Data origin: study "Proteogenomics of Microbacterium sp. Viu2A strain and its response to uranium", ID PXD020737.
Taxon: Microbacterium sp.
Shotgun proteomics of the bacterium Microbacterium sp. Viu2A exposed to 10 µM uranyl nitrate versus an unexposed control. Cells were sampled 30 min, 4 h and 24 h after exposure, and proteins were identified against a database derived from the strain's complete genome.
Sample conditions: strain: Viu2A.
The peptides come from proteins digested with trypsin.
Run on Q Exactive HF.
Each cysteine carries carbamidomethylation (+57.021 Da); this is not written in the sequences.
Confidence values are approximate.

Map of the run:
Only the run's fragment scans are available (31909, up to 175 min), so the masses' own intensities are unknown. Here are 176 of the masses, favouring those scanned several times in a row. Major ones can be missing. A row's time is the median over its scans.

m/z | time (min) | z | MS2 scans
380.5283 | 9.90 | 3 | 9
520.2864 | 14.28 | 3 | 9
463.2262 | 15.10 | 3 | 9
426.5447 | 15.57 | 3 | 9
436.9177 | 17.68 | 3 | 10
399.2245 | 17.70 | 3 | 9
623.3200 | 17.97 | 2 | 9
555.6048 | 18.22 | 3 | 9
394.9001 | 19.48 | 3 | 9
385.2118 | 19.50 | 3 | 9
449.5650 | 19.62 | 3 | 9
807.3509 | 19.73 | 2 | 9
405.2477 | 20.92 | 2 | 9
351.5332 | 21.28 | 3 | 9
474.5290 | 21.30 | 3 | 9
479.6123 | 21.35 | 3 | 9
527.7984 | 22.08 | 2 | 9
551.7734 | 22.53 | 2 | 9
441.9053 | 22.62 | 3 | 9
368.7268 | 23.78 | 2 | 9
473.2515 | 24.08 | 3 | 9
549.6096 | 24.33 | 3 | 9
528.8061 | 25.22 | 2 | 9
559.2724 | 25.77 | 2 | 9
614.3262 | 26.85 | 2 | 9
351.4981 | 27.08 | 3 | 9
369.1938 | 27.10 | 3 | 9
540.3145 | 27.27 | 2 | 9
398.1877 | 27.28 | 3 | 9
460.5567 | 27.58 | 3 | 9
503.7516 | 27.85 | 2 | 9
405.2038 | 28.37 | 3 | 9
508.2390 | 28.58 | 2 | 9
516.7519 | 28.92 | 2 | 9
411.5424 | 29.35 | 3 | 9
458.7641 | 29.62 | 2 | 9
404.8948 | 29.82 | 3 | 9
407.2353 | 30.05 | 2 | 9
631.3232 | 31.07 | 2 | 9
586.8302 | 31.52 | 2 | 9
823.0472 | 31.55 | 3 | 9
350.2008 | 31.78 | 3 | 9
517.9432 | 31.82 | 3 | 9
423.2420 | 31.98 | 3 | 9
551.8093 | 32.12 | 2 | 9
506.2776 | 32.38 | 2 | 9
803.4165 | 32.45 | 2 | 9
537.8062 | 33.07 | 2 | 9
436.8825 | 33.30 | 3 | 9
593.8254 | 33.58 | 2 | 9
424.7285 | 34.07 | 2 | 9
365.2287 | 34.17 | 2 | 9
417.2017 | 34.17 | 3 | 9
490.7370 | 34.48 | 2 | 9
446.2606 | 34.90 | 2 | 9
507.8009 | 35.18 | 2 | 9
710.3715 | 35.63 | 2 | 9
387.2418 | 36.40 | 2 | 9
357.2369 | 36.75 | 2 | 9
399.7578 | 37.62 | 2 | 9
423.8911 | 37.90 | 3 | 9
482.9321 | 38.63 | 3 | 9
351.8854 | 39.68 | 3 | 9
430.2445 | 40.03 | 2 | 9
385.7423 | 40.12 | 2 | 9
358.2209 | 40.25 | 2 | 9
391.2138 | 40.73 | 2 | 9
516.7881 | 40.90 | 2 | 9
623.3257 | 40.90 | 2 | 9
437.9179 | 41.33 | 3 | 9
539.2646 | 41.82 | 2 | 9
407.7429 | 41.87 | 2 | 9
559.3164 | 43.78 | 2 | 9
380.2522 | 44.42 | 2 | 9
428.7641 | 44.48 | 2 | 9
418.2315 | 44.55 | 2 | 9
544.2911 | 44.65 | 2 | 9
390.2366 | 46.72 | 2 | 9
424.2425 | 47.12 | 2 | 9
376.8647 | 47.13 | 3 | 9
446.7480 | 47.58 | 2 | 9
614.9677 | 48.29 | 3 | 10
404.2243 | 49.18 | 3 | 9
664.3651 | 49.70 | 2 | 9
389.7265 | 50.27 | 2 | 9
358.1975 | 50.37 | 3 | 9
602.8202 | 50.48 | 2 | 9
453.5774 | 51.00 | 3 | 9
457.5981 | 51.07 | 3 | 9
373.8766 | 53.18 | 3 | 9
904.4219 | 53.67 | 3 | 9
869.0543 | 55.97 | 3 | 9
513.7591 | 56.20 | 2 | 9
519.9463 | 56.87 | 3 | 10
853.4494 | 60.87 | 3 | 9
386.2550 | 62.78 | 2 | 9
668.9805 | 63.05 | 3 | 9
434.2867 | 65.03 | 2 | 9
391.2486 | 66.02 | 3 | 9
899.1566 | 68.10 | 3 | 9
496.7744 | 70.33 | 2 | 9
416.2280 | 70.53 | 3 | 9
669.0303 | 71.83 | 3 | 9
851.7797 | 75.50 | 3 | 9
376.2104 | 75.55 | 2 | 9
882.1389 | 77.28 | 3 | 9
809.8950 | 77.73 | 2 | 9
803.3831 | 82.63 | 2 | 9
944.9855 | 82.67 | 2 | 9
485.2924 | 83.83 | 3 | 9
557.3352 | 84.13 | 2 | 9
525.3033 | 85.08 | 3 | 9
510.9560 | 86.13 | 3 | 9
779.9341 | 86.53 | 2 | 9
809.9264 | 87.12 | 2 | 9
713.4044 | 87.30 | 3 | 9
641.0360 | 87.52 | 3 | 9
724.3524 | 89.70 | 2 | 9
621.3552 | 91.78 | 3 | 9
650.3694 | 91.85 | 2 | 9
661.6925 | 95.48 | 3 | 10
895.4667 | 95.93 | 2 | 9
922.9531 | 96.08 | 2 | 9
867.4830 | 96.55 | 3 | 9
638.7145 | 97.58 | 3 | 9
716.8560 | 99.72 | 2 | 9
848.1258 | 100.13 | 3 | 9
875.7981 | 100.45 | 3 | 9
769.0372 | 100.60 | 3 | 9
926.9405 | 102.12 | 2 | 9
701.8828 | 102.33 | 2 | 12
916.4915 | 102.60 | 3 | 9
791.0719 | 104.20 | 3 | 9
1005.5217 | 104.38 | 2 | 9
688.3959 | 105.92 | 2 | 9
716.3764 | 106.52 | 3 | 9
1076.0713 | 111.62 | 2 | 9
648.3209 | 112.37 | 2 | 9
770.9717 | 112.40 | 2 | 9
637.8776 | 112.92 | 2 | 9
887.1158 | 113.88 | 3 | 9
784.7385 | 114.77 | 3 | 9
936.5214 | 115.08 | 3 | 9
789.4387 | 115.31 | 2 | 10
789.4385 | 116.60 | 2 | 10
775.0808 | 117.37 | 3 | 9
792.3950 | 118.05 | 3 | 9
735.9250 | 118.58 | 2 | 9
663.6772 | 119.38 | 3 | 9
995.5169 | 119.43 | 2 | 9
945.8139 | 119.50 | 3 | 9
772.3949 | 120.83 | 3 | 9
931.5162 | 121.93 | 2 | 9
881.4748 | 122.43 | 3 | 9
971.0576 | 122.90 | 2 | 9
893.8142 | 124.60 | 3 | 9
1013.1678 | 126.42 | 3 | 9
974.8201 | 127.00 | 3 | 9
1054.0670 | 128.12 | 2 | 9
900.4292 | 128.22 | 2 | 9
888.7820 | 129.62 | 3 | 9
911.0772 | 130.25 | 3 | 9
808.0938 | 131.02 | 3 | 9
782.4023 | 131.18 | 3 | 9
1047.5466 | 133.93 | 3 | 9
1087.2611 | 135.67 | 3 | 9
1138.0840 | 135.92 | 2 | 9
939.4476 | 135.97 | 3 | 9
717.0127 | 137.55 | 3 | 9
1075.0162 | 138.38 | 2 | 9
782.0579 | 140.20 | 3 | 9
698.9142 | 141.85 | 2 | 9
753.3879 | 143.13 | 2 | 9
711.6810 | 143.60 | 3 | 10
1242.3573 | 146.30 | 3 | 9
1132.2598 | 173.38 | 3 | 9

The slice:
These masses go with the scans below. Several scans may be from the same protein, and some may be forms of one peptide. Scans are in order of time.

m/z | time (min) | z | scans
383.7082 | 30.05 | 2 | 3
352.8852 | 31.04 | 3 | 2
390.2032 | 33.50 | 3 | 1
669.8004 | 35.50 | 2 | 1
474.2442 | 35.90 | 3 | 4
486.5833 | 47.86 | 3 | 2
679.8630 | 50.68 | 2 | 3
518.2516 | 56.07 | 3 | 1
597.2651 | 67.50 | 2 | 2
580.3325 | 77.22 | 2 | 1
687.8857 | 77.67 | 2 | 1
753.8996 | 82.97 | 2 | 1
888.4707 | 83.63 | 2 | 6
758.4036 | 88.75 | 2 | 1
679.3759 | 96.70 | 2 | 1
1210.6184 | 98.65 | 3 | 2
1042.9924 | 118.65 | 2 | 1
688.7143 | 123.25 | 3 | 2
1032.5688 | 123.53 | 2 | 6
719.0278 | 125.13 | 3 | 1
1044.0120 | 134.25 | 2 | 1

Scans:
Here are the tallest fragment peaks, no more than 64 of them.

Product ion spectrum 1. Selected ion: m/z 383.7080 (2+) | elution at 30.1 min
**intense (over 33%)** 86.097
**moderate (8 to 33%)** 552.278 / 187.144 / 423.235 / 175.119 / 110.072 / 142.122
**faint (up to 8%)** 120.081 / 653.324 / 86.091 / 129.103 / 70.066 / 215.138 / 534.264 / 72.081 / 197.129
Fragment ions: 552.278 is y5, 653.324 is y6 +T, 215.138 is b2 +LT, 129.103 is y1-H2O, 197.129 is b2-H2O, 187.144 is a2, 86.097 is Imm-L/I
Likeliest peptide: LTYAGNK, 90%
From: dTDP-glucose 4,6-dehydratase (rfbB, A0AAJ5V9M6, Microbacterium maritypicum)

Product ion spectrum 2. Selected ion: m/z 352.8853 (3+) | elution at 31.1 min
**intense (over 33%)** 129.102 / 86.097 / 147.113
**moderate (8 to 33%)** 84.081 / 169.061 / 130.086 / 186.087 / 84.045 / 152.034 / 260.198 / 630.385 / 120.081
Fragment ions: 147.113 is y1 +K, 260.198 is y2 +L, 630.385 is y5 +QEL, 186.087 is b2 +GQ, 129.102 is y1-H2O, 130.086 is y1-NH3, 169.061 is b2-NH3, 84.045 is Imm-E-H2O, 84.081 is Imm-K-NH3, 86.097 is Imm-L/I
Likeliest peptide: GQIKQELLK, 99%
From: DNA 3'-5' helicase (F6W70_04030, A0AAD3X3K6, Microbacterium maritypicum)

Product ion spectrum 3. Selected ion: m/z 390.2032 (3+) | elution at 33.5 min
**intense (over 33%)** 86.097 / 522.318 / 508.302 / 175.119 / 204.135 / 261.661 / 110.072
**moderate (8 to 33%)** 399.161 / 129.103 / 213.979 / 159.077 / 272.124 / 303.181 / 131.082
Fragment ions: 175.119 is y1 +R, 522.318 is y4 +PHL, 261.661 is y4^2+, 303.181 is y5-H2O^2+, 86.097 is Imm-L/I, 110.072 is Imm-H
Likeliest peptide: EDLSTTPHLR, 30%; alternatively EDLSTTPHIR, 30%
Leucine and isoleucine cannot be told apart here.
From: S9 family peptidase (F6W70_15520, A0AAD3X423, Microbacterium maritypicum), if the peptide is right

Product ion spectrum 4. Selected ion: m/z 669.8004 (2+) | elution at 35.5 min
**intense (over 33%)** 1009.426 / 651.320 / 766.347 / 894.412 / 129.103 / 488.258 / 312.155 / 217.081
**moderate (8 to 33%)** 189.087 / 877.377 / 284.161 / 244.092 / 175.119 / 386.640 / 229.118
Fragment ions: 175.119 is y1 +R, 488.258 is y4 +AQN, 651.320 is y5 +Y, 766.347 is y6 +D, 894.412 is y7 +Q, 1009.426 is y8 +D, 217.081 is b2 +DT, 877.377 is y7-NH3, 312.155 is b3-H2O, 189.087 is a2, 229.118 is int(ID), 244.092 is int(DQ)
Likeliest peptide: DTIDQDYAQNR, 99%
From: DNA 3'-5' helicase (F6W70_04030, A0AAD3X3K6, Microbacterium maritypicum)

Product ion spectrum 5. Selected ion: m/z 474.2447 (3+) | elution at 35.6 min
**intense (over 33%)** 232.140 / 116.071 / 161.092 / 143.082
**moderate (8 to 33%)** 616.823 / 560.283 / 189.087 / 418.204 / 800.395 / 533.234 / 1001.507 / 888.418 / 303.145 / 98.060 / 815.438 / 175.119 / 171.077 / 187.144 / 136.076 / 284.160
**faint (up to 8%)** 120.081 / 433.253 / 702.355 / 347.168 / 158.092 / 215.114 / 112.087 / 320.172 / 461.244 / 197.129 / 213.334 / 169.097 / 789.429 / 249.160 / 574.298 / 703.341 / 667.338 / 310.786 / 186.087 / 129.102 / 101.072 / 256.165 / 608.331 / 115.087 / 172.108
Fragment ions: 175.119 is y1 +R, 232.140 is y2 +G, 347.168 is y3 +D, 418.204 is y4 +A, 533.234 is y5 +D, 703.341 is y7 +AV, 800.395 is y8 +P, 560.283 is y10^2+ +YR, 616.823 is y11^2+ +L, 667.338 is y12^2+ +T, 189.087 is b2 +ST, 789.429 is b7, 158.092 is y1-NH3, 215.114 is y2-NH3, 171.077 is b2-H2O, 284.160 is b3-H2O, 161.092 is a2, 169.097 is int(PA), 320.172 is int(YR), 433.253 is int(LYR), 112.087 is Imm-R-NH3, 136.076 is Imm-Y
Likeliest peptide: STLYRPAVDADGR, 99%
From: GMP reductase (guaB1, A0AAD3ZZP7, Microbacterium maritypicum)

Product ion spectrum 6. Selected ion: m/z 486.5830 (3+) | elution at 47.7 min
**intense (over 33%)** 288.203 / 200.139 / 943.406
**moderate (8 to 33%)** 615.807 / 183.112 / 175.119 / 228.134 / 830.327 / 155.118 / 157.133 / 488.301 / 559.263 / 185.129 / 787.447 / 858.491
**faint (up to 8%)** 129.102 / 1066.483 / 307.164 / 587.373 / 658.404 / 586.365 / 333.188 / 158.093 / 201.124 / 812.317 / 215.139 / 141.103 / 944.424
Fragment ions: 175.119 is y1 +R, 288.203 is y2 +L, 559.263 is y9^2+, 615.807 is y10^2+ +L, 228.134 is b2 +NL, 158.093 is y1-NH3, 200.139 is a2
Likeliest peptide: NLLEQEGRDDLR, 90%
From: Iron-sulfur cluster insertion protein ErpA (erpA, A0ACD4BA84, Microbacterium maritypicum)

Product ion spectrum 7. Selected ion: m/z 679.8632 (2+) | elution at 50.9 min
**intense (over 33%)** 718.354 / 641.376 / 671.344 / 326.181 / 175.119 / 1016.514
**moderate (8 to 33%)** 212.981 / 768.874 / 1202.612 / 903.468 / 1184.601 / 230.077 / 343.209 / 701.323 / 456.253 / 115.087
Fragment ions: 175.119 is y1 +R, 343.209 is y3 +PA, 641.376 is y6 +QVA, 903.468 is y8 +FD, 1202.612 is y11 +GLE, 456.253 is b4, 718.354 is b6 +FD, 1016.514 is b9 +QVA, 1184.601 is b11 +PA, 326.181 is y3-NH3, 701.323 is b6-NH3, 671.344 is precursor-NH3^2+
Likeliest peptide: RGLEFDQVAPAR, 90%
From: Small ribosomal subunit protein uS5 (rpsE, A0A4Y4B1K9, Microbacterium maritypicum)

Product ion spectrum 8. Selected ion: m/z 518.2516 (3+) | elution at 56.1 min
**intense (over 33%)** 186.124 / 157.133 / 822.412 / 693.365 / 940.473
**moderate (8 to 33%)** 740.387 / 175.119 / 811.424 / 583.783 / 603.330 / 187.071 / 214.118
Fragment ions: 175.119 is y1 +R, 603.330 is y4 +ELW, 740.387 is y5 +H, 811.424 is y6 +A, 940.473 is y7 +E, 583.783 is y9^2+ +PE, 157.133 is a2, 187.071 is int(AD)
Likeliest peptide: IADSPEEAHELWR, 99%
From: DUF1684 domain-containing protein (MLI01_21750, A0A4Y4BA43, Microbacterium maritypicum)

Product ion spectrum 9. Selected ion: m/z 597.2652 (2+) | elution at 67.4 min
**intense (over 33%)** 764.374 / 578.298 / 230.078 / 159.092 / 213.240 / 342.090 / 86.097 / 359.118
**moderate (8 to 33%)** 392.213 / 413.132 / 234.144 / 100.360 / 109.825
Fragment ions: 234.144 is y2 +SK, 392.213 is y4 +AS, 578.298 is y5 +W, 764.374 is y6 +W, 230.078 is b2 +DN, 359.118 is b3 +E, 342.090 is b3-NH3, 413.132 is b4-NH3, 159.092 is Imm-W
Likeliest peptide: DNEAWWASSK, 99%
From: dTDP-glucose 4,6-dehydratase (rfbB, A0AAJ5V9M6, Microbacterium maritypicum)

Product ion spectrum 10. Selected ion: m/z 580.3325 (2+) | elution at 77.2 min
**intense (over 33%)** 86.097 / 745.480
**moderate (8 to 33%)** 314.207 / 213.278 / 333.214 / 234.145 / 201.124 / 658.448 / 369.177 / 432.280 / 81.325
Fragment ions: 234.145 is y2 +SK, 333.214 is y3 +V, 432.280 is y4 +V, 658.448 is y6 +LL, 745.480 is y7 +S, 201.124 is int(IS), 314.207 is int(ISL), 86.097 is Imm-L/I
Likeliest peptide: EGDISLLVVSK, 99%
From: DNA 3'-5' helicase (F6W70_04030, A0AAD3X3K6, Microbacterium maritypicum)

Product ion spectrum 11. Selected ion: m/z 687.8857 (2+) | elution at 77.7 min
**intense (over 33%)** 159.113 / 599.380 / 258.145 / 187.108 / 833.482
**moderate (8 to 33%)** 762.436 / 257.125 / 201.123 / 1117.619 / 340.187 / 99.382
Fragment ions: 599.380 is y5, 762.436 is y6 +Y, 833.482 is y7 +A, 1117.619 is y10 +ANV, 187.108 is b2 +SV, 258.145 is b3 +A, 159.113 is a2, 257.125 is int(AAN), 340.187 is int(PLE)
Likeliest peptide: SVAANVAYPLELK, 90%
From: Betaine/proline/choline family ABC transporter ATP-binding protein (NMQ05_00690, A0ACD4B6F9, Microbacterium maritypicum)

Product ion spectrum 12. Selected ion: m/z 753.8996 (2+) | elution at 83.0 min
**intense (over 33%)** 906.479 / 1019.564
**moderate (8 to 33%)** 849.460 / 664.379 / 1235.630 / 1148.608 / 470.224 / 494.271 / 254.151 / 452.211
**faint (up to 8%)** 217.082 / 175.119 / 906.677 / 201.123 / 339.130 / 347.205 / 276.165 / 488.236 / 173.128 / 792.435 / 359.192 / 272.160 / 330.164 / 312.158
Fragment ions: 175.119 is y1 +R, 276.165 is y2 +T, 347.205 is y3 +A, 494.271 is y4 +F, 664.379 is y6 +GI, 792.435 is y7 +Q, 849.460 is y8 +G, 906.479 is y9 +G, 1019.564 is y10 +I, 1148.608 is y11 +E, 1235.630 is y12 +S, 272.160 is b3 +ASL, 359.192 is b4 +S, 488.236 is b5 +E, 254.151 is b3-H2O, 470.224 is b5-H2O, 173.128 is int(SL-CO), 201.123 is int(SL), 217.082 is int(SE), 312.158 is int(LSE-H2O), 330.164 is int(LSE)
Likeliest peptide: ASLSEIGGQGIFATR, 99%
From: Porphobilinogen deaminase (hemC1, A0A4Y4B9M8, Microbacterium maritypicum)

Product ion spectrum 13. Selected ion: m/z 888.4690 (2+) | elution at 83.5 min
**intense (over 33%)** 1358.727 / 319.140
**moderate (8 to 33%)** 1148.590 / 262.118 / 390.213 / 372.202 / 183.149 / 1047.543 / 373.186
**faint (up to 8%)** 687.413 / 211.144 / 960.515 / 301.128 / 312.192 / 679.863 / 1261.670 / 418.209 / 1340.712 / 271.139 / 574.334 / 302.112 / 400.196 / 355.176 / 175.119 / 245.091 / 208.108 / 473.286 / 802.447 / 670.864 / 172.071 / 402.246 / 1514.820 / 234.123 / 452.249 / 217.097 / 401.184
Fragment ions: 175.119 is y1 +R, 402.246 is y3 +QV, 473.286 is y4 +A, 574.334 is y5 +T, 687.413 is y6 +L, 802.447 is y7 +D, 960.515 is y9 +AS, 1047.543 is y10 +S, 1148.590 is y11 +T, 1261.670 is y12 +I, 1358.727 is y13 +P, 679.863 is y13^2+, 1514.820 is y15 +GV, 262.118 is b2 +FN, 319.140 is b3 +G, 418.209 is b4 +V, 1340.712 is y13-H2O, 670.864 is y13-H2O^2+, 245.091 is b2-NH3, 301.128 is b3-H2O, 302.112 is b3-NH3, 400.196 is b4-H2O, 401.184 is b4-NH3, 234.123 is a2, 390.213 is a4, 172.071 is int(NG), 183.149 is int(PI-CO), 211.144 is int(PI), 271.139 is int(NGV), 312.192 is int(PIT)
Likeliest peptide: FNGVPITSASDLTAQVR, 99%
From: PDZ domain-containing protein (F6W70_05680, A0AAD3ZZU9, Microbacterium maritypicum)

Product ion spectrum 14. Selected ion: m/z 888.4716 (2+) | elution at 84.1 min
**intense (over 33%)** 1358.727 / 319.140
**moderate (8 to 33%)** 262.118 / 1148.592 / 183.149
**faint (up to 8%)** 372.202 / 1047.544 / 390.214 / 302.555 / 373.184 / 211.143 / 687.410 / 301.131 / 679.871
Same precursor as scan 13. Shared peaks include that scan's b2, b3, y6, y10, y11, y13 and y13^2+.
Fragment ions: 687.410 is y6, 1047.544 is y10, 1148.592 is y11 +T, 1358.727 is y13 +PI, 679.871 is y13^2+, 262.118 is b2 +FN, 319.140 is b3 +G, 301.131 is b3-H2O, 183.149 is int(PI-CO), 211.143 is int(PI)
Likeliest peptide: FNGVPITSASDLTAQVR, 90%
From: PDZ domain-containing protein (F6W70_05680, A0AAD3ZZU9, Microbacterium maritypicum)

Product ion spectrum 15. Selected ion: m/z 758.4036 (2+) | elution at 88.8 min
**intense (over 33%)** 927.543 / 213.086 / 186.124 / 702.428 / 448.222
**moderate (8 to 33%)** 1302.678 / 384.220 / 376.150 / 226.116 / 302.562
Fragment ions: 702.428 is y6, 927.543 is y8 +PQ, 1302.678 is y11 +PDY, 186.124 is a2, 213.086 is int(PD), 226.116 is int(PQ), 376.150 is int(PDY)
Likeliest peptide: NVPDYPQPGIIFR, 90%
From: Adenine phosphoribosyltransferase (apt, A0A4Y4B4T3, Microbacterium maritypicum)

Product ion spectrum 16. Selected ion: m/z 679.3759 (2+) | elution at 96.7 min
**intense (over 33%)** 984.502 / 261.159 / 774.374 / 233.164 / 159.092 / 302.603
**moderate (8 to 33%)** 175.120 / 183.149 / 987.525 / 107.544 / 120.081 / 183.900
Fragment ions: 175.120 is y1 +R, 774.374 is y8, 984.502 is y10 +PI, 261.159 is b2 +LF, 233.164 is a2, 120.081 is Imm-F
Likeliest peptide: LFLPIGGDAGLER, 90%
From: Siderophore-interacting protein (PWF71_02595, A0AAJ5VCC0, Microbacterium maritypicum)

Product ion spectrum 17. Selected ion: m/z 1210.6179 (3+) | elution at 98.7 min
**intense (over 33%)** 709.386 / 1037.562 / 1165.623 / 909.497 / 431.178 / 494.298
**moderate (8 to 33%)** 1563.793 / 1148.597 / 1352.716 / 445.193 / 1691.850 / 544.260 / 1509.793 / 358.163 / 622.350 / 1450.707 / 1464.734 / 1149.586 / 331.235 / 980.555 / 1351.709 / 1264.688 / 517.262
Fragment ions: 331.235 is y3 +IAK, 494.298 is y4 +Y, 622.350 is y6 +GA, 709.386 is y7 +S, 909.497 is y9 +TV, 980.555 is y10 +A, 1037.562 is y11 +G, 1165.623 is y12 +Q, 1264.688 is y13 +V, 1351.709 is y14 +S, 1509.793 is y16 +AS, 431.178 is b4, 544.260 is b5 +I, 1450.707 is b15, 1563.793 is b16 +L, 1691.850 is b18 +GA, 1148.597 is y12-NH3, 358.163 is int(DEI), 445.193 is int(SDEI)
Likeliest peptide: VSDEIIADGAATHGLLGASVQDASSVQGATVSGAYIAK, 90%
From: PDZ domain-containing protein (F6W70_05680, A0AAD3ZZU9, Microbacterium maritypicum)

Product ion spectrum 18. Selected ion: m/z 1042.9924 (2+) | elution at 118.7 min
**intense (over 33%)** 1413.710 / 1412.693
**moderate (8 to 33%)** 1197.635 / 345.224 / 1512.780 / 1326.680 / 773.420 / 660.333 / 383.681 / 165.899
Fragment ions: 345.224 is y3 +GLR, 660.333 is y6 +AED, 773.420 is y7 +L, 1412.693 is y12
Likeliest peptide: NDTDQVSEFYLLAEDGLR, 60%
From: EfeM/EfeO family lipoprotein (NMQ05_10435, A0ACD4B1M9, Microbacterium maritypicum), if the peptide is right

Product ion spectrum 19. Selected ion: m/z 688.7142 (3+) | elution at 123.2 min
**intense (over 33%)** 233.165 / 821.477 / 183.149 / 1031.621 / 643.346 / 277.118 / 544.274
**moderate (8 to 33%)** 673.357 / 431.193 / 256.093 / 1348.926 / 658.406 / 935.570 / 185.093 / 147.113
Fragment ions: 147.113 is y1 +K, 658.406 is y6, 821.477 is y7 +Y, 1031.621 is y9 +PI, 544.274 is b5-H2O, 643.346 is b6-H2O, 233.165 is a2, 277.118 is int(FE), 673.357 is int(PIYDLA)
Likeliest peptide: IFEATVVGTDPIYDLAVIK, 60%
From: PDZ domain-containing protein (F6W70_05680, A0AAD3ZZU9, Microbacterium maritypicum), if the peptide is right

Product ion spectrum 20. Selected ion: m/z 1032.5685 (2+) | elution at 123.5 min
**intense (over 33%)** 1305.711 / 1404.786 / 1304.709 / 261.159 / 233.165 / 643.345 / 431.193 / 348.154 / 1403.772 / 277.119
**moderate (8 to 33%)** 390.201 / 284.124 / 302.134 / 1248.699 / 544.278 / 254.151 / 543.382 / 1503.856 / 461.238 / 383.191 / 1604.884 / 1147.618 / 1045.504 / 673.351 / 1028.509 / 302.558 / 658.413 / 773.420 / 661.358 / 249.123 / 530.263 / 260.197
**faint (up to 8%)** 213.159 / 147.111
Fragment ions: 147.111 is y1 +K, 260.197 is y2 +I, 543.382 is y5 +LAV, 658.413 is y6 +D, 1304.709 is y12, 1403.772 is y13 +V, 261.159 is b2 +IF, 390.201 is b3 +E, 461.238 is b4 +A, 661.358 is b6 +TV, 544.278 is b5-H2O, 643.345 is b6-H2O, 233.165 is a2, 284.124 is int(EAT-H2O), 302.134 is int(EAT), 348.154 is int(FEA), 673.351 is int(PIYDLA)
Likeliest peptide: IFEATVVGTDPIYDLAVIK, 99%
From: PDZ domain-containing protein (F6W70_05680, A0AAD3ZZU9, Microbacterium maritypicum)

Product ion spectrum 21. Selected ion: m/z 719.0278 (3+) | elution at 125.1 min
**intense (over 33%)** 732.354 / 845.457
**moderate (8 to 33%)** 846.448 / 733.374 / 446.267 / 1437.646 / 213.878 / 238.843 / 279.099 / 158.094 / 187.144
Fragment ions: 446.267 is y4, 732.354 is y7 +GND, 845.457 is y8 +I, 158.094 is y1-NH3, 279.099 is int(DY)
Likeliest peptide: AENALDYVLGYTIGNDVTAR, 60%
From: Fumarylacetoacetate hydrolase family protein (NMQ05_10020, A0ACD4B1T4, Microbacterium maritypicum), if the peptide is right

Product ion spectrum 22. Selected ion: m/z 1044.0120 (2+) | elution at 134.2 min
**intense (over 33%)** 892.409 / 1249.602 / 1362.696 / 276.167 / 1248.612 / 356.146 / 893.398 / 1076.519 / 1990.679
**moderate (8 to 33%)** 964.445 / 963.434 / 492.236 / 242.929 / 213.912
Fragment ions: 276.167 is y2 +TR, 492.236 is y4 +TD, 892.409 is y8, 963.434 is y9 +A, 1076.519 is y10 +L, 1248.612 is y12 +TA, 356.146 is int(PEE), 964.445 is y9 M+1
Likeliest peptide: ADAPEELLTALAGLDDTDTR, 90%
From: a variant or close relative of Porphobilinogen deaminase (hemC1, A0A4Y4B9M8, Microbacterium maritypicum)

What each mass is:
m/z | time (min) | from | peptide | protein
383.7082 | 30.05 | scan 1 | LTYAGNK | rfbB
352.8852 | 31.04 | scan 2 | GQIKQELLK | DNA 3'-5' helicase (A0AAD3X3K6)
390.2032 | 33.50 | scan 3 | EDLSTTPHLR (only a guess) | S9 family peptidase (A0AAD3X423), if the peptide is right
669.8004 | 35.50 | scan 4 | DTIDQDYAQNR | DNA 3'-5' helicase (A0AAD3X3K6)
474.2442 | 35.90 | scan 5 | STLYRPAVDADGR | guaB1
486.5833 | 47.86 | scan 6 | NLLEQEGRDDLR | erpA
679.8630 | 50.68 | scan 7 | RGLEFDQVAPAR | rpsE
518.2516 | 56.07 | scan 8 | IADSPEEAHELWR | DUF1684 domain-containing protein (A0A4Y4BA43)
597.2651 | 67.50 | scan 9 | DNEAWWASSK | rfbB
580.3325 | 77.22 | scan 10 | EGDISLLVVSK | DNA 3'-5' helicase (A0AAD3X3K6)
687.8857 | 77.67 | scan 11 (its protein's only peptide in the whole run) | SVAANVAYPLELK | Betaine/proline/choline family ABC transporter ATP-binding protein (A0ACD4B6F9) (rests on one peptide)
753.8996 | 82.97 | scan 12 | ASLSEIGGQGIFATR | hemC1
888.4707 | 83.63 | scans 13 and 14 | FNGVPITSASDLTAQVR | PDZ domain-containing protein (A0AAD3ZZU9)
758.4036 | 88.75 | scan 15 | NVPDYPQPGIIFR | apt
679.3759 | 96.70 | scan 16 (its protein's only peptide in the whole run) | LFLPIGGDAGLER | Siderophore-interacting protein (A0AAJ5VCC0) (rests on one peptide)
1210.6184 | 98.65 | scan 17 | VSDEIIADGAATHGLLGASVQDASSVQGATVSGAYIAK | PDZ domain-containing protein (A0AAD3ZZU9)
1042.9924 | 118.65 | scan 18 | NDTDQVSEFYLLAEDGLR (uncertain) | EfeM/EfeO family lipoprotein (A0ACD4B1M9), if the peptide is right
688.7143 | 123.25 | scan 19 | IFEATVVGTDPIYDLAVIK (uncertain) | PDZ domain-containing protein (A0AAD3ZZU9), if the peptide is right
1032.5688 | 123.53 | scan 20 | IFEATVVGTDPIYDLAVIK | PDZ domain-containing protein (A0AAD3ZZU9)
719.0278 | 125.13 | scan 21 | AENALDYVLGYTIGNDVTAR (uncertain) | Fumarylacetoacetate hydrolase family protein (A0ACD4B1T4), if the peptide is right
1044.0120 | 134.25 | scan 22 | ADAPEELLTALAGLDDTDTR | a variant or close relative of hemC1

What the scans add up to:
- Scans 1 and 9: 2 peptides of dTDP-glucose 4,6-dehydratase (rfbB, A0AAJ5V9M6, Microbacterium maritypicum). These scans cover residues 35-41 and 311-320 of its 332 residues.
- Scans 2, 4 and 10: 3 peptides of DNA 3'-5' helicase (F6W70_04030, A0AAD3X3K6, Microbacterium maritypicum). These scans cover residues 146-154, 452-462 and 515-525 of its 546 residues.
- Scans 12 and 22: 2 peptides of Porphobilinogen deaminase (hemC1, A0A4Y4B9M8, Microbacterium maritypicum) or of its close relatives.
- Scans 13, 14, 17 and 20: 3 peptides of PDZ domain-containing protein (F6W70_05680, A0AAD3ZZU9, Microbacterium maritypicum). These scans cover residues 274-292, 448-485 and 506-522 of its 552 residues. Scan 19 may belong here too.